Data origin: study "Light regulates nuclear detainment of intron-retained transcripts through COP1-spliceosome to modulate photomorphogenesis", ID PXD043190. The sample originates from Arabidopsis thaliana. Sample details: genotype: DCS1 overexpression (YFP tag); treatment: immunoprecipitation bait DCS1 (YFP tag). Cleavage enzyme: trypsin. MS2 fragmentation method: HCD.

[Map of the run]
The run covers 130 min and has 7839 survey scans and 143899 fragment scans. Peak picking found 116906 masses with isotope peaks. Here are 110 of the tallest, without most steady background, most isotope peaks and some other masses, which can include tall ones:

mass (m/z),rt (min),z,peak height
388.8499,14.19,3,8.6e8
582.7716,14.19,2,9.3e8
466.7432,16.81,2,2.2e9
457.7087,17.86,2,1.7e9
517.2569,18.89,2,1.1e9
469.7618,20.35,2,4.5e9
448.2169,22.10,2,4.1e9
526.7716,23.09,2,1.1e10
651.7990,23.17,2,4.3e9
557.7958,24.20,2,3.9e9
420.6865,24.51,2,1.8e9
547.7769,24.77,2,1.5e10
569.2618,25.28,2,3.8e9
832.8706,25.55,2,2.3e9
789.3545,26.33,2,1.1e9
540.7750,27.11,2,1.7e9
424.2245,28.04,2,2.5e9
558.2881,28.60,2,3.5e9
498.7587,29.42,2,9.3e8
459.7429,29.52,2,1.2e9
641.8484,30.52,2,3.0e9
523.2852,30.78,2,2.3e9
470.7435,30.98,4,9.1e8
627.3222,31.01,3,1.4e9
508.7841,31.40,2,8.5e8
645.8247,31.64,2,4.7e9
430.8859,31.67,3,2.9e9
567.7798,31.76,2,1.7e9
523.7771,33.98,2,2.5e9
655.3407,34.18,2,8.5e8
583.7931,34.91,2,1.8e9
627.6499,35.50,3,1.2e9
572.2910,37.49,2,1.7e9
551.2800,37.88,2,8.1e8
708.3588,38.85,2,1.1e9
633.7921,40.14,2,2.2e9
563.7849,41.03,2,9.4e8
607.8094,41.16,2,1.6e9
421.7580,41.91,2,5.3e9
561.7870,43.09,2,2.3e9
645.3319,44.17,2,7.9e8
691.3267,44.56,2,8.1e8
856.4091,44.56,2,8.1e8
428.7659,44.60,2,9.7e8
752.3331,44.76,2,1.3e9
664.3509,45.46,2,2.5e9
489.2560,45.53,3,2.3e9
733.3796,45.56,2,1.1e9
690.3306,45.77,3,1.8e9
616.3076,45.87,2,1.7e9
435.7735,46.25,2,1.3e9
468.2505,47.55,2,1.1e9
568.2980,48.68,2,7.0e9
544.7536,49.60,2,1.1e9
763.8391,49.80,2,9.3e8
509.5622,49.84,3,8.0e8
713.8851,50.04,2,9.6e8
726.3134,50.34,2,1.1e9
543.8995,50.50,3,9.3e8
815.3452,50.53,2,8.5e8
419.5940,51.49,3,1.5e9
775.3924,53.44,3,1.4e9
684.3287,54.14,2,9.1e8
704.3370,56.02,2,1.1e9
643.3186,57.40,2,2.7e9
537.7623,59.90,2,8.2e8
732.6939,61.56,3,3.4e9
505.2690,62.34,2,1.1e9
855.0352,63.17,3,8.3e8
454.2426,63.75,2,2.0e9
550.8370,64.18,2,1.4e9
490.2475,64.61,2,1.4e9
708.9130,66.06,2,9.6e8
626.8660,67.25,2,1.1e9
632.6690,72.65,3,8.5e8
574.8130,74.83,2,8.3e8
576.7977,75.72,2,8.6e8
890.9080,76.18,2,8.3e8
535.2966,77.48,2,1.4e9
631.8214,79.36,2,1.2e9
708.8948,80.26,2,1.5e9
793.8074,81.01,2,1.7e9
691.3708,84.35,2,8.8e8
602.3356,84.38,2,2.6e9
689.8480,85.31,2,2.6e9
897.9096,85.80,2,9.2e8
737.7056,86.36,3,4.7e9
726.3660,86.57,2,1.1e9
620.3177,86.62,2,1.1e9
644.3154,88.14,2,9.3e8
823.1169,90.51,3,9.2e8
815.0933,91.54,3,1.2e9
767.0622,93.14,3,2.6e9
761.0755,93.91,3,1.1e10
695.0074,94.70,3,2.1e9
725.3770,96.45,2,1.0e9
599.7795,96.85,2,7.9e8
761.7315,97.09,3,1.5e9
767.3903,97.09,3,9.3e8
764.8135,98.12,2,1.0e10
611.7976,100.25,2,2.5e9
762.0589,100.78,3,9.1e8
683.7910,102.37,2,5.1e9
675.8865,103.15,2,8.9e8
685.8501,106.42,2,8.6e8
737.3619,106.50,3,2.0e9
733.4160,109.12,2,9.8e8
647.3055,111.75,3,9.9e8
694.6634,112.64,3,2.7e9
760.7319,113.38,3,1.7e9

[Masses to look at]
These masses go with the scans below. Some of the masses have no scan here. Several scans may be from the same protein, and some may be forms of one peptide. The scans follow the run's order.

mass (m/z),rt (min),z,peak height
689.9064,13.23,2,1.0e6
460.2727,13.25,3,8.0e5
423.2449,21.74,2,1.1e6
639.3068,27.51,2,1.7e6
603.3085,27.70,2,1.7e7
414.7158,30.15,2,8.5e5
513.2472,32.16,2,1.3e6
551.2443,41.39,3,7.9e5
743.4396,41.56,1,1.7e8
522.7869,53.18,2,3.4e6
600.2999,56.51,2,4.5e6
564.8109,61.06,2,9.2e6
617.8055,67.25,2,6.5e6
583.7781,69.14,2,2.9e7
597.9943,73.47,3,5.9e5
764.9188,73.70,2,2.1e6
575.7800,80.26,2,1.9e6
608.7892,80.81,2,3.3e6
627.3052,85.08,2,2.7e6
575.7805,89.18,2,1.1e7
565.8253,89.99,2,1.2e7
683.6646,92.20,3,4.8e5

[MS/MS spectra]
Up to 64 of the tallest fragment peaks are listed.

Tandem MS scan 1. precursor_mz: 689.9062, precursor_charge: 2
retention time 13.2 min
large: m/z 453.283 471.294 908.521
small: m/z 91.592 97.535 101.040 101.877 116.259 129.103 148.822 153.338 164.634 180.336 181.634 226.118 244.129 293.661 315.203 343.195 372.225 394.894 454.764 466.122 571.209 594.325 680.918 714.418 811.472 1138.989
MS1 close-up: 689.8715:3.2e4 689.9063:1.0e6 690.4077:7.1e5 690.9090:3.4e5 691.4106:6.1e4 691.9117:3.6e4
Candidate sequences:
#1 KDKVPPPSSKPAK, probability 0.99
From: Small ribosomal subunit protein eS25x (RPS25D, Q8GYL5) (or a close relative)
Fragment assignments: y1-H2O (129.103), b2-H2O (226.118), b2 (244.129), y3 (315.203), DKV internal (343.195), b3 (372.225), b4-H2O (453.283), y9++ (454.764), b4 (471.294), PPPSSK internal (594.325), y7 (714.418), y8 (811.472), y9 (908.521)

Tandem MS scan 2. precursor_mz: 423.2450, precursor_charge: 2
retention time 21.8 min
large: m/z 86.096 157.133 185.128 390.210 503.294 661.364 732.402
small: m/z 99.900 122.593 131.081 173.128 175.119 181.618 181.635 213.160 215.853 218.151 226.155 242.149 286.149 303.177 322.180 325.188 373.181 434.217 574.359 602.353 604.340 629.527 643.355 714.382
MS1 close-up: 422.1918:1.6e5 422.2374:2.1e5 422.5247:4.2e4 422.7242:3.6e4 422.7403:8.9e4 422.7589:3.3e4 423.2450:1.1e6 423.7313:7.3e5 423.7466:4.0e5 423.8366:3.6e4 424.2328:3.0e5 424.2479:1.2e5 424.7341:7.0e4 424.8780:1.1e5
Candidate sequences:
#1 LAGTISGAR, probability 0.99
From: UDP-glycosyltransferase 75D1 (UGT75D1, O23406)
Fragment assignments: Imm-L/I (86.096), a2 (157.133), y1 (175.119), b2 (185.128), b3 (242.149), y3-NH3 (286.149), y3 (303.177), y7-H2O++ (322.180), b4-H2O (325.188), y4-NH3 (373.181), y4 (390.210), y5 (503.294), y6 (604.340), y7-H2O (643.355), y7 (661.364), y8-H2O (714.382), y8 (732.402)

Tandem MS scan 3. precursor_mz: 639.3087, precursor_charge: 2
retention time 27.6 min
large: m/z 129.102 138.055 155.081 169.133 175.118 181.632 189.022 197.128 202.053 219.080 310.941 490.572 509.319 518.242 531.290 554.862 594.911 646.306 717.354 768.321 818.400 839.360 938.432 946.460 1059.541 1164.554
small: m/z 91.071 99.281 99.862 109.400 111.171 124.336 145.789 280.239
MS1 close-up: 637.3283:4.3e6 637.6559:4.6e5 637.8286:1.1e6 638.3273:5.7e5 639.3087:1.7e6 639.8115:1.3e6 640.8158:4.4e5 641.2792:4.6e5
Candidate sequences:
#1 AM(+15.99)LQTADEQVR, probability 0.99
From: Polygalacturonate 4-alpha-galacturonosyltransferase (GAUT1, Q9LE59)
Fragment assignments: b2-CH4SO (155.081), y1 (175.118), b2 (219.080), y4 (531.290), y6 (717.354), y7 (818.400), y8 (946.460), y9 (1059.541)

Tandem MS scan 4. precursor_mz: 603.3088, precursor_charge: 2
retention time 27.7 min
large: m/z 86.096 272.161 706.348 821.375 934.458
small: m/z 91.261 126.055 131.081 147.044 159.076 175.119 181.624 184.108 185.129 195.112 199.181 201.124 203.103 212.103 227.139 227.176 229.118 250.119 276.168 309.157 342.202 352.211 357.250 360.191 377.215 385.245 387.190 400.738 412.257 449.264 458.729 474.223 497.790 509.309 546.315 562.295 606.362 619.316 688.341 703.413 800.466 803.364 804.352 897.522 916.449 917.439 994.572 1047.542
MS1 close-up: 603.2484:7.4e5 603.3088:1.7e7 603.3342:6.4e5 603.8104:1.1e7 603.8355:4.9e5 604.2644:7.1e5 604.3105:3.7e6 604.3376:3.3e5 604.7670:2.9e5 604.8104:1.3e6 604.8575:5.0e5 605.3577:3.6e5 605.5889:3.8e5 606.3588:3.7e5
Candidate sequences:
#1 SALIDSGGQTTR, probability 0.99
From: Outer envelope pore protein 16-3, chloroplastic/mitochondrial (OEP163, O48528)
Fragment assignments: Imm-L/I (86.096), a2 (131.081), b2 (159.076), y1 (175.119), AL internal (185.129), LI-CO internal (199.181), ID-CO internal (201.124), TT internal (203.103), LI internal (227.176), ID internal (229.118), b3 (272.161), y2 (276.168), LID internal (342.202), a4 (357.250), y3-NH3 (360.191), y3 (377.215), b4 (385.245), y9-H2O++ (458.729), y5 (562.295), y6 (619.316), y7-H2O (688.341), y7 (706.348), y8-H2O (803.364), y8-NH3 (804.352), y8 (821.375), y9-H2O (916.449), y9-NH3 (917.439), y9 (934.458), y10 (1047.542)

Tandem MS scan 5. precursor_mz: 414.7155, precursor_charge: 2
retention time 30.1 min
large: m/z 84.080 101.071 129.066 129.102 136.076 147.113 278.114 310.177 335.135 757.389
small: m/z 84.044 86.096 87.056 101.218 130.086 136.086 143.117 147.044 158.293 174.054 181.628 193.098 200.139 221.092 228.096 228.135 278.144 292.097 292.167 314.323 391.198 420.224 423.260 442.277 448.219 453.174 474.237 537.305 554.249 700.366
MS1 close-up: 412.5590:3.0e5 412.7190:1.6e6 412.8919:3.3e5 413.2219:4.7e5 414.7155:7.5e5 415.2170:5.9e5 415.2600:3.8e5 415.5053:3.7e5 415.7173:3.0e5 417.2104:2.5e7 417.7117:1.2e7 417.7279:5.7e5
Candidate sequences:
#1 AGYNIYK, probability 0.99
From: Probable sphingolipid transporter spinster homolog 2 (At5g64500, Q9FLG8) (or a close relative)
Fragment assignments: Imm-K-NH3 (84.080), Imm-L/I (86.096), Imm-N (87.056), a2 (101.071), b2 (129.066), y1-H2O (129.102), y1-NH3 (130.086), Imm-Y (136.076), y1 (147.113), GY-CO internal (193.098), NI-CO internal (200.139), GY internal (221.092), NI internal (228.135), YN internal (278.114), y2-H2O (292.167), y2 (310.177), GYN internal (335.135), YNI internal (391.198), y3 (423.260), GYNI internal (448.219), y4 (537.305), y5 (700.366), y6 (757.389)

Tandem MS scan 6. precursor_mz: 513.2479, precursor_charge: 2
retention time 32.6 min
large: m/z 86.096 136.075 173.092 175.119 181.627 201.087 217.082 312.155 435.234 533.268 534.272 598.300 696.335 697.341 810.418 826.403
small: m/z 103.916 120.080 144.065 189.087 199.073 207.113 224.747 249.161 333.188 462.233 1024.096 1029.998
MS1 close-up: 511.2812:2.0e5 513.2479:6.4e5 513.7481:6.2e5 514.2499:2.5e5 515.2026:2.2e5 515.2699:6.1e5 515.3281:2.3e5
Candidate sequences:
#1 DTLYAEASR, probability 0.99
From: Indole glucosinolate O-methyltransferase 4 (IGMT4, Q9LPU8) (or a close relative)
Fragment assignments: Imm-L/I (86.096), Imm-Y (136.075), AE-CO internal (173.092), y1 (175.119), a2 (189.087), b2-H2O (199.073), AE internal (201.087), b2 (217.082), b3-H2O (312.155), y3 (333.188), y4 (462.233), y5 (533.268), y6 (696.335)

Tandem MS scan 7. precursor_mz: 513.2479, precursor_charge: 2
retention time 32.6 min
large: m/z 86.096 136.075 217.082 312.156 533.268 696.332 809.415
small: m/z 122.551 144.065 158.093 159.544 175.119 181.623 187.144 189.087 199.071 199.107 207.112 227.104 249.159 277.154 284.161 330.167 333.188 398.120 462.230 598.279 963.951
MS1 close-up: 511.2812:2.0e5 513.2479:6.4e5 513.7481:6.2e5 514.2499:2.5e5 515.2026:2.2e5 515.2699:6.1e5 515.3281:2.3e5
Same precursor as scan 6 and at about the same time. The peaks in common include that scan's b2, y1, y3, y4, y5 and y6.
Candidate sequences:
#1 DTLYAEASR, probability 0.99
From: Indole glucosinolate O-methyltransferase 4 (IGMT4, Q9LPU8) (or a close relative)
Fragment assignments: Imm-L/I (86.096), Imm-Y (136.075), y1-NH3 (158.093), y1 (175.119), a2 (189.087), b2-H2O (199.071), b2 (217.082), LY-CO internal (249.159), LY internal (277.154), b3-H2O (312.156), b3 (330.167), y3 (333.188), y4 (462.230), y5 (533.268), y6 (696.332), y7 (809.415)

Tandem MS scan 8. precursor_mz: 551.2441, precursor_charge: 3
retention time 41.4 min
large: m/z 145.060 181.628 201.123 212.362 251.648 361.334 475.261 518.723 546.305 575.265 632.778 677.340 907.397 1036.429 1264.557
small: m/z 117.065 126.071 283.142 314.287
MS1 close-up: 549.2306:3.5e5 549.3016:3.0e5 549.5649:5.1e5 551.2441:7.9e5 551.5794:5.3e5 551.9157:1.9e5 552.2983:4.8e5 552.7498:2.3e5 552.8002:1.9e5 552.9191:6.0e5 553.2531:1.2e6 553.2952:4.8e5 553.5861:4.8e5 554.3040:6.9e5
Candidate sequences:
#1 SGGSVDLEDDMAGKDR, probability 0.99
From: ATP-dependent helicase BRM (BRM, Q6EVK6)
Fragment assignments: a2 (117.065), b2 (145.060), y4 (475.261), y9++ (518.723), y5 (546.305), y10++ (575.265), y11++ (632.778), y6 (677.340), y8 (907.397), y9 (1036.429), y11 (1264.557)

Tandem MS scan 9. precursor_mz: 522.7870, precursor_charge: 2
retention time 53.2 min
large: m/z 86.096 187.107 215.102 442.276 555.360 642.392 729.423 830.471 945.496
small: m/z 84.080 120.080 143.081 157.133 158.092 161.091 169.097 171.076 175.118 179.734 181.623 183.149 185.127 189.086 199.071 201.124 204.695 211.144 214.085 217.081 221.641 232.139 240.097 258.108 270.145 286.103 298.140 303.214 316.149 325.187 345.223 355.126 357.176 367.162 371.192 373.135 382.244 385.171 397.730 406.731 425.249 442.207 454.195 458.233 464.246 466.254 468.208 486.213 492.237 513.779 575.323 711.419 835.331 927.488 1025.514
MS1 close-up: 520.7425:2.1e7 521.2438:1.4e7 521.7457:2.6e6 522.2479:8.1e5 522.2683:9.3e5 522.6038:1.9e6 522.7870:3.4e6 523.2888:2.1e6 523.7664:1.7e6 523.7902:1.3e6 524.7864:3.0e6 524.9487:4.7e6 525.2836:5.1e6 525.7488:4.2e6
Candidate sequences:
#1 VDTSSLPLGR, probability 0.99
From: Thiocyanate methyltransferase 1 (HOL1, Q0WP12)
Fragment assignments: Imm-L/I (86.096), y1-NH3 (158.092), TS-CO internal (161.091), TS-H2O internal (171.076), y1 (175.118), LP-CO internal (183.149), a2 (187.107), TS internal (189.086), DT-H2O internal (199.071), SL internal (201.124), LP internal (211.144), b2 (215.102), DT internal (217.081), y2 (232.139), b3-H2O (298.140), b3 (316.149), y3 (345.223), b4-H2O (385.171), y8-H2O++ (406.731), y4-NH3 (425.249), y4 (442.276), y9-H2O++ (464.246), prec-H2O++ (513.779), y5 (555.360), y6 (642.392), y7-H2O (711.419), y7 (729.423), y8 (830.471), y9-H2O (927.488), y9 (945.496)

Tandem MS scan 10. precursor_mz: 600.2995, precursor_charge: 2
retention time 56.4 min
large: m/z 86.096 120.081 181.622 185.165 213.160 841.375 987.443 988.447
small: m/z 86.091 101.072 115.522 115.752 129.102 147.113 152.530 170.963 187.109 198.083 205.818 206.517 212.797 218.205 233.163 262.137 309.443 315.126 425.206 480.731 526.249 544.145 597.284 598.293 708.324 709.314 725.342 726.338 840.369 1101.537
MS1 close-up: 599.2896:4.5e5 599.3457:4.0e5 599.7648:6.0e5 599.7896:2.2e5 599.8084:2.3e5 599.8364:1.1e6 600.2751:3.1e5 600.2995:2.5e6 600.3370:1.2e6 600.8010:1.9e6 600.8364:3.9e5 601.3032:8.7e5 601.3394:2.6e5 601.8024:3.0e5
Candidate sequences:
#1 VLFDQATYDK, probability 0.99
From: Small ribosomal subunit protein eS25x (RPS25D, Q8GYL5) (or a close relative)
Fragment assignments: Imm-L/I (86.096), Imm-Q (101.072), Imm-F (120.081), y1-H2O (129.102), y1 (147.113), a2 (185.165), b2 (213.160), y2 (262.137), DQA internal (315.126), y3 (425.206), y4 (526.249), y5 (597.284), y6-NH3 (708.324), y6 (725.342), y7 (840.369), y8 (987.443)

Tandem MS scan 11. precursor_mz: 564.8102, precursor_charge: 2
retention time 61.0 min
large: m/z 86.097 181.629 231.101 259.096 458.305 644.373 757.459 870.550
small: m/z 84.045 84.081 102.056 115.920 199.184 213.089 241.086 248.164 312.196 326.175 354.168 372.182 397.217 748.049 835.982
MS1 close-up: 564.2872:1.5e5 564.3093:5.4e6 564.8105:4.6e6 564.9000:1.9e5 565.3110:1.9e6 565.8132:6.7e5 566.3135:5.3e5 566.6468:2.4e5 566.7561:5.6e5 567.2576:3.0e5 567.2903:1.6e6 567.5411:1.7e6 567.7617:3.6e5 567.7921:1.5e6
Candidate sequences:
#1 EEILGEPLTK, probability 0.99
From: CRS2-associated factor 1, chloroplastic (At2g20020, Q9SL79)
Fragment assignments: Imm-E-H2O (84.045), Imm-K-NH3 (84.081), Imm-L/I (86.097), a1 (102.056), a2 (231.101), b2-H2O (241.086), y2 (248.164), b2 (259.096), PLT internal (312.196), b3-H2O (354.168), b3 (372.182), LGEP internal (397.217), y4 (458.305), y6 (644.373), y7 (757.459), y8 (870.550)

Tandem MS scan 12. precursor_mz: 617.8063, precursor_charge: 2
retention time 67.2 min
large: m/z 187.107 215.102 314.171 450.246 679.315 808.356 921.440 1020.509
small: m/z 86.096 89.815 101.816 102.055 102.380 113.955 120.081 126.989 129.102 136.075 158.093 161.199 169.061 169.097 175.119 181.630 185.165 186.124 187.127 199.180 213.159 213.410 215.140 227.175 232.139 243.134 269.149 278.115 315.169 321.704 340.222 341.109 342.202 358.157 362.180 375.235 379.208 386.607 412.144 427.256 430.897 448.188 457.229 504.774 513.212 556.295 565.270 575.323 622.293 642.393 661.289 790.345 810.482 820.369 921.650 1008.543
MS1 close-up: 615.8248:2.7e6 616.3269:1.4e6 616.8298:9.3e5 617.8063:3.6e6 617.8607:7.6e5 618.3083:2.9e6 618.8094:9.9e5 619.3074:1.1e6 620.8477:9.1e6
Candidate sequences:
#1 DVVLEGGDAFGR, probability 0.99
From: Indole glucosinolate O-methyltransferase 4 (IGMT4, Q9LPU8) (or a close relative)
Fragment assignments: Imm-L/I (86.096), Imm-E (102.055), Imm-F (120.081), y1-NH3 (158.093), y1 (175.119), VL-CO internal (185.165), a2 (187.107), VL internal (213.159), b2 (215.102), LE-CO internal (215.140), y2 (232.139), LE internal (243.134), b3 (314.171), VLE internal (342.202), y3-NH3 (362.180), y3 (379.208), b4 (427.256), y4 (450.246), b5 (556.295), y5 (565.270), y6 (622.293), y7 (679.315), y8-H2O (790.345), y8 (808.356), y9 (921.440), y10 (1020.509)

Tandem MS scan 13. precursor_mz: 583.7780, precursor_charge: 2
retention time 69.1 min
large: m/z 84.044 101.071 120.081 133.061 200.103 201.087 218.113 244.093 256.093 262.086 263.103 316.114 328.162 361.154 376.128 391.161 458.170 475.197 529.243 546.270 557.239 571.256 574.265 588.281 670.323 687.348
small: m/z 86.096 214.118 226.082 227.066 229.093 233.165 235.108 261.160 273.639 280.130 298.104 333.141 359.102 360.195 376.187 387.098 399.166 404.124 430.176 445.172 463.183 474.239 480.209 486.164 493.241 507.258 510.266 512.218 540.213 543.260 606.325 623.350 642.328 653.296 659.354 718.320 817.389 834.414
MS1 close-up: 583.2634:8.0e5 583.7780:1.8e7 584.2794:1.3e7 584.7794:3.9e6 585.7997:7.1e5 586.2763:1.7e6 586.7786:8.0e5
Candidate sequences:
#1 VNNM(+15.99)VLFDQA, probability 0.99
From: Small ribosomal subunit protein eS25x (RPS25D, Q8GYL5) (or a close relative)
Fragment assignments: Imm-Q-NH3 (84.044), Imm-L/I (86.096), Imm-Q (101.071), Imm-F (120.081), y2-H2O (200.103), y2-NH3 (201.087), b2 (214.118), y2 (218.113), NN internal (229.093), LF-CO internal (233.165), FD-CO internal (235.108), DQ internal (244.093), LF internal (261.160), NM(+15.99) internal (262.086), FD internal (263.103), y3-NH3 (316.114), b3 (328.162), y3 (333.141), M(+15.99)VL internal (360.195), NM(+15.99)V internal (361.154), NNM(+15.99) internal (376.128), LFD internal (376.187), FDQ internal (391.161), b4-NH3 (458.170), y4-NH3 (463.183), NM(+15.99)VL internal (474.239), b4 (475.197), y4 (480.209), b5-CH4SO (510.266), a5 (546.270), b5-NH3 (557.239), b5 (574.265), b6-CH4SO (623.350), a6 (659.354), b6-NH3 (670.323), b6 (687.348), b7-NH3 (817.389), b7 (834.414)

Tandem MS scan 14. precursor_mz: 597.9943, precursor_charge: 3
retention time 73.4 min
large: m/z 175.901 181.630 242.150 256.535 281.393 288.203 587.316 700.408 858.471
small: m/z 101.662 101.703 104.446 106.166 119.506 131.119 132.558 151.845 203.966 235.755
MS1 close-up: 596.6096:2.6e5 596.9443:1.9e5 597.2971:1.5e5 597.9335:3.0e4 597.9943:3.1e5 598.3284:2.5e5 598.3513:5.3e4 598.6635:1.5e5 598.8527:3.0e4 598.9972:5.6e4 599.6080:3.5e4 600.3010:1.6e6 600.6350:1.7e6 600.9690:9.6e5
Candidate sequences:
#1 IQIGHSGLQGTLSPDLR, probability 0.90
From: Receptor protein kinase TMK1 (TMK1, P43298)
Fragment assignments: b2 (242.150), y2 (288.203), y5 (587.316), y6 (700.408), y8 (858.471)

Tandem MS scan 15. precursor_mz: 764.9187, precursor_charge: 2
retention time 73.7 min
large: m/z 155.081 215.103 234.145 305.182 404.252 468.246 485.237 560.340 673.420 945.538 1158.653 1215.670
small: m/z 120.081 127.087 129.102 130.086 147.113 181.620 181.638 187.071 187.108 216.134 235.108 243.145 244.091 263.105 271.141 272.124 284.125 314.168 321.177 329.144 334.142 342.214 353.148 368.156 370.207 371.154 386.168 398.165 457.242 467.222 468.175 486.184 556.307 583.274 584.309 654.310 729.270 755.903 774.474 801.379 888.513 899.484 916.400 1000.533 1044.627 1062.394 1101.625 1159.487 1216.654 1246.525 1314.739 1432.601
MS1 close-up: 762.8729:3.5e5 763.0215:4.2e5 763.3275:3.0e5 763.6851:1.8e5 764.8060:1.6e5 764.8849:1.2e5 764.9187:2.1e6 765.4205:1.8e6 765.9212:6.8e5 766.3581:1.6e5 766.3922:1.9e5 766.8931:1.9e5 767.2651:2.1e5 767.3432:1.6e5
Candidate sequences:
#1 VDVGGGVGNTLGVVASK, probability 0.99
From: Indole glucosinolate O-methyltransferase 4 (IGMT4, Q9LPU8)
Fragment assignments: y1-H2O (129.102), y1-NH3 (130.086), y1 (147.113), a2 (187.108), b2 (215.103), y2-H2O (216.134), y2 (234.145), VGN internal (271.141), DVG internal (272.124), y3 (305.182), b3 (314.168), DVGG internal (329.144), y4 (404.252), a6 (457.242), b6-H2O (467.222), b6 (485.237), a7 (556.307), y6 (560.340), b7 (584.309), y7 (673.420), y8 (774.474), y9 (888.513), y10 (945.538), y12 (1101.625), y13 (1158.653), y14 (1215.670), y15 (1314.739)

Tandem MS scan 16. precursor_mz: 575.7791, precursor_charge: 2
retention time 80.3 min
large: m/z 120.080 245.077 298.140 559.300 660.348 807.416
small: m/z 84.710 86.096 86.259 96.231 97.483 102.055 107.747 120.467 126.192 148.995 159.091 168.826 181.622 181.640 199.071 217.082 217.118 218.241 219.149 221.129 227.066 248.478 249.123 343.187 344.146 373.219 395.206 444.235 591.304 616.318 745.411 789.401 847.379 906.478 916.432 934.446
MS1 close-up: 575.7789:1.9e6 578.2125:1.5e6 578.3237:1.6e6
Candidate sequences:
#1 EDVFTWRPT, probability 0.99
From: Thiocyanate methyltransferase 1 (HOL1, Q0WP12)
Fragment assignments: a1 (102.055), Imm-F (120.080), Imm-W (159.091), a2 (217.082), y2 (217.118), FT-CO internal (221.129), b2-H2O (227.066), b2 (245.077), FT internal (249.123), WR internal (343.187), b3 (344.146), y3 (373.219), y6-H2O++ (395.206), TWR internal (444.235), y4 (559.300), FTWR internal (591.304), y5 (660.348), y6-H2O (789.401), y6 (807.416), y7 (906.478), b7-H2O (916.432), b7 (934.446)

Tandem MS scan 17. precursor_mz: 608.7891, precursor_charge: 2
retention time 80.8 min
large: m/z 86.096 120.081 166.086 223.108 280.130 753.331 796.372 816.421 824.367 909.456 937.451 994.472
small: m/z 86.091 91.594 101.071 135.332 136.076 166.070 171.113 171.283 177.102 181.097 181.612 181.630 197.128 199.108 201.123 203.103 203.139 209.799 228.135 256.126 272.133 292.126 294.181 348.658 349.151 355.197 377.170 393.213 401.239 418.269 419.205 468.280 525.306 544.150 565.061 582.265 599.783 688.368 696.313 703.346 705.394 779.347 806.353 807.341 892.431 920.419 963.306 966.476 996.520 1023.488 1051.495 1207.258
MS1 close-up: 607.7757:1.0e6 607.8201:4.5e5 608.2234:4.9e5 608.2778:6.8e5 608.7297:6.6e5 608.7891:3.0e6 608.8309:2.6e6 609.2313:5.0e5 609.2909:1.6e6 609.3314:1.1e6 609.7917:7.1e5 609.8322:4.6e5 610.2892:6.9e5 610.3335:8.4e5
Candidate sequences:
#1 RDFYNGAIGGF, probability 0.99
From: Outer envelope pore protein 16-3, chloroplastic/mitochondrial (OEP163, O48528)
Fragment assignments: Imm-L/I (86.096), Imm-F (120.081), Imm-Y (136.076), y1 (166.086), IG internal (171.113), y2 (223.108), IGG internal (228.135), b2 (272.133), y3 (280.130), b5++ (348.658), b6++ (377.170), y4 (393.213), b3 (419.205), b4 (582.265), prec-H2O++ (599.783), b5 (696.313), b6 (753.331), a7 (796.372), b7-H2O (806.353), b7-NH3 (807.341), b7 (824.367), a8 (909.456), b8-NH3 (920.419), b8 (937.451), a9 (966.476), b9 (994.472), b10 (1051.495)

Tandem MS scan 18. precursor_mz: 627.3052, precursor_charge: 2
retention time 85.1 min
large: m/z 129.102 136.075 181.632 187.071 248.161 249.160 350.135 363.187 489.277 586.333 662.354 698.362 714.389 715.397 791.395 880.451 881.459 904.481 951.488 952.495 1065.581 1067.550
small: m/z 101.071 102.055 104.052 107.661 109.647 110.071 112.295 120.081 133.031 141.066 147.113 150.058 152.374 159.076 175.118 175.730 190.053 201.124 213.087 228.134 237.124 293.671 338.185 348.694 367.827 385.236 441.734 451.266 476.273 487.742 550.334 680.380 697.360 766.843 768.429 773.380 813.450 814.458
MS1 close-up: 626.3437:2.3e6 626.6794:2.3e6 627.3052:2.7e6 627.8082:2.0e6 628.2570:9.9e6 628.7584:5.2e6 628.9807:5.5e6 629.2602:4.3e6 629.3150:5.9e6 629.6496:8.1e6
Candidate sequences:
#1 GEYIEWLDTK, probability 0.99
From: UDP-glycosyltransferase 75D1 (UGT75D1, O23406)
Fragment assignments: Imm-E (102.055), y1-H2O (129.102), Imm-Y (136.075), y1 (147.113), a2 (159.076), b2 (187.071), y2 (248.161), b3 (350.135), y3 (363.187), y4 (476.273), y5 (662.354), y6-H2O (773.380), y6 (791.395), y7 (904.481), y8 (1067.550)

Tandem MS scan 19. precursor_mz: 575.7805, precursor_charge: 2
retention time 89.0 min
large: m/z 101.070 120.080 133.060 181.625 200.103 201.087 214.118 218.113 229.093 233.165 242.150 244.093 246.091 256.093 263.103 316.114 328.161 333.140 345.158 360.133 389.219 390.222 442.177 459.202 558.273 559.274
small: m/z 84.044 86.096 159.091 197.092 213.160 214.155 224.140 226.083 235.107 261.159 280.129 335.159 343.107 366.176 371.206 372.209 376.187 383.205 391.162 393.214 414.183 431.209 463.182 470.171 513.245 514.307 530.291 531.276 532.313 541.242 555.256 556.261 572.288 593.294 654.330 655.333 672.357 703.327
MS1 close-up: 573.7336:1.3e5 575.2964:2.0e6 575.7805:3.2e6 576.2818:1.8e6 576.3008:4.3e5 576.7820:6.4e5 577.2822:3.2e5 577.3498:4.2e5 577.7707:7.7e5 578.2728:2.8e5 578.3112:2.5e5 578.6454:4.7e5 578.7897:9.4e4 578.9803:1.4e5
Relative to scan 13, this peptide measures about 16.00 Da lighter. Shared peaks include that scan's b2, b3, y2 and y3. Moved by the same mass: scan 13's b4 to 459.202, b5 to 558.273.
Candidate sequences:
#1 VNNMVLFDQA, probability 0.99
From: Small ribosomal subunit protein eS25x (RPS25D, Q8GYL5) (or a close relative)
Fragment assignments: Imm-Q-NH3 (84.044), Imm-L/I (86.096), Imm-Q (101.070), Imm-F (120.080), b2-NH3 (197.092), y2-H2O (200.103), y2-NH3 (201.087), b2 (214.118), y2 (218.113), y3-NH3 (316.114), b3 (328.161), y3 (333.140), NMV internal (345.158), NNM internal (360.133), LFD internal (376.187), FDQ internal (391.162), a4 (431.209), b4-NH3 (442.177), b4 (459.202), y4-NH3 (463.182), b5-NH3 (541.242), b5 (558.273), y5 (593.294), b6-NH3 (654.330)

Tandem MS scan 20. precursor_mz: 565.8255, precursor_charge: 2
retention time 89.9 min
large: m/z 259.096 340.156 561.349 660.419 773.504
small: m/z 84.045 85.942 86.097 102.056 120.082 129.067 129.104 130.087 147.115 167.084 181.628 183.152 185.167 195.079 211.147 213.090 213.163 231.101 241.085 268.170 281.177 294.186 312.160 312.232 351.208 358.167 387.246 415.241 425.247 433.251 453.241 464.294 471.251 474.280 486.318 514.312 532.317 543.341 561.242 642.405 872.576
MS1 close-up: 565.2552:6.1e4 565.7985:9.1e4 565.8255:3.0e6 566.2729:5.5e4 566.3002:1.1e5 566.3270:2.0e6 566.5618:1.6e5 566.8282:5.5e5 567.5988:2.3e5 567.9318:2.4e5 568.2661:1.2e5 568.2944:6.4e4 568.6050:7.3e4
Candidate sequences:
#1 EEVLVPIGFK, probability 0.99
From: Thiocyanate methyltransferase 1 (HOL1, Q0WP12)
Fragment assignments: Imm-E-H2O (84.045), Imm-L/I (86.097), a1 (102.056), Imm-F (120.082), y1-H2O (129.104), y1-NH3 (130.087), y1 (147.115), PI-CO internal (183.152), VL-CO internal (185.167), PI internal (211.147), VL internal (213.163), a2 (231.101), b2-H2O (241.085), b2 (259.096), PIG internal (268.170), y5++ (281.177), y2 (294.186), VLV internal (312.232), b3-H2O (340.156), y3 (351.208), b3 (358.167), PIGF internal (415.241), b4-H2O (453.241), y4 (464.294), b4 (471.251), y5 (561.349), y6 (660.419), y7 (773.504), y8 (872.576)

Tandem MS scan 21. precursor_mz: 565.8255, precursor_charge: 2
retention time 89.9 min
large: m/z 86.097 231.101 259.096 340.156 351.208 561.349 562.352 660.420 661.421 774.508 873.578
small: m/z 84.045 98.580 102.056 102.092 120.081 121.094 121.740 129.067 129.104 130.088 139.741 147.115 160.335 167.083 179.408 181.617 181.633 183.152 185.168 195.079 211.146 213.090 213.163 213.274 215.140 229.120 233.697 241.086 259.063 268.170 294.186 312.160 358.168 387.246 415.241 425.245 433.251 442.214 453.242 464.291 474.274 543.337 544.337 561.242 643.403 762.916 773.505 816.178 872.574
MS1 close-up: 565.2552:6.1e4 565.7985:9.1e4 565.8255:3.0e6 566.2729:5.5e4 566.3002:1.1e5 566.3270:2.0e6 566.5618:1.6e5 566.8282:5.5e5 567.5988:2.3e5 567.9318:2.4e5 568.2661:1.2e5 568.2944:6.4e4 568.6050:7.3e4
The same precursor as scan 20 and at about the same time. Shared peaks include scan 20's y1, y2, y3, y4, y5, y6, y7 and y8.
Candidate sequences:
#1 EEVLVPIGFK, probability 0.99
From: Thiocyanate methyltransferase 1 (HOL1, Q0WP12)
Fragment assignments: Imm-E-H2O (84.045), Imm-L/I (86.097), a1 (102.056), Imm-F (120.081), y1-H2O (129.104), y1-NH3 (130.088), y1 (147.115), PI-CO internal (183.152), VL-CO internal (185.168), PI internal (211.146), VL internal (213.163), EV internal (229.120), a2 (231.101), b2-H2O (241.086), b2 (259.096), PIG internal (268.170), y2 (294.186), b3-H2O (340.156), y3 (351.208), b3 (358.168), PIGF internal (415.241), b4-H2O (453.242), y4 (464.291), y5 (561.349), y6 (660.420), y7 (773.505), y8 (872.574)

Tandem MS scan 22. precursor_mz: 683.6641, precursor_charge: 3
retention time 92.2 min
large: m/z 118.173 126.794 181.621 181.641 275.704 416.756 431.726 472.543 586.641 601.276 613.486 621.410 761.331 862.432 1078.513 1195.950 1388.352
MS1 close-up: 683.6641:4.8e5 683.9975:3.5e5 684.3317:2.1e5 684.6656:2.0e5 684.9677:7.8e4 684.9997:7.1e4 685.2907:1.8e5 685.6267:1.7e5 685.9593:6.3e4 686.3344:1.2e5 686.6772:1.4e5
Candidate sequences:
#1 DSDSIKDPISEPSWFTPK, probability 0.60
#2 another sequence or form, probability 0.40
From: Probable sphingolipid transporter spinster homolog 2 (At5g64500, Q9FLG8), if the peptide is right
Fragment assignments: y7++ (431.726), b7 (761.331), y7 (862.432), y9 (1078.513)

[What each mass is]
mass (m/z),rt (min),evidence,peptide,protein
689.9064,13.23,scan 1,KDKVPPPSSKPAK,RPS25D (or a close relative)
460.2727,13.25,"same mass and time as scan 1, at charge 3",KDKVPPPSSKPAK,RPS25D (or a close relative)
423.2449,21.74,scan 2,LAGTISGAR,UGT75D1
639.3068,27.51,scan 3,AM(+15.99)LQTADEQVR,GAUT1
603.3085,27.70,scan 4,SALIDSGGQTTR,OEP163
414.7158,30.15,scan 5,AGYNIYK,At5g64500 (or a close relative)
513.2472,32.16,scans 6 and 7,DTLYAEASR,IGMT4 (or a close relative)
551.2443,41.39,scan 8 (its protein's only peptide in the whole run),SGGSVDLEDDMAGKDR,BRM (rests on one peptide)
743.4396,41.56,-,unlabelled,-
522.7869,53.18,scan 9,VDTSSLPLGR,HOL1
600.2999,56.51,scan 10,VLFDQATYDK,RPS25D (or a close relative)
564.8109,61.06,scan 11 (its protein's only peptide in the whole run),EEILGEPLTK,At2g20020 (rests on one peptide)
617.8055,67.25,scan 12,DVVLEGGDAFGR,IGMT4 (or a close relative)
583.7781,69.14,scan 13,VNNM(+15.99)VLFDQA,RPS25D (or a close relative)
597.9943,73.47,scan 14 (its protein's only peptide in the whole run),IQIGHSGLQGTLSPDLR,TMK1 (rests on one peptide)
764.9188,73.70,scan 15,VDVGGGVGNTLGVVASK,IGMT4
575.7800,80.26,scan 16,EDVFTWRPT,HOL1
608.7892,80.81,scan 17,RDFYNGAIGGF,OEP163
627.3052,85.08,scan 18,GEYIEWLDTK,UGT75D1
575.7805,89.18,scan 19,VNNMVLFDQA,RPS25D (or a close relative)
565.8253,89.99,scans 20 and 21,EEVLVPIGFK,HOL1
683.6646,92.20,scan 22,DSDSIKDPISEPSWFTPK (uncertain),"At5g64500, if the peptide is right"

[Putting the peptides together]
- Scans 1, 10, 13 and 19: 3 peptides of Small ribosomal subunit protein eS25x (RPS25D, Q8GYL5). These scans cover residues 5-17 and 37-50 of its 108 residues. Each could also come from a close relative.
- Scans 2 and 18: 2 peptides of UDP-glycosyltransferase 75D1 (UGT75D1, O23406). These scans cover residues 35-43 and 266-275 of its 474 residues.
- Scans 4 and 17: 2 peptides of Outer envelope pore protein 16-3, chloroplastic/mitochondrial (OEP163, O48528). These scans cover residues 90-100 and 128-139 of its 159 residues.
- Scans 6, 7, 12 and 15: 3 peptides of Indole glucosinolate O-methyltransferase 4 (IGMT4, Q9LPU8). These scans cover residues 52-60, 155-166 and 214-230 of its 373 residues. 2 of the peptides could also come from a close relative.
- Scans 9, 16, 20 and 21: 3 peptides of Thiocyanate methyltransferase 1 (HOL1, Q0WP12). These scans cover residues 60-69, 122-130 and 191-200 of its 227 residues.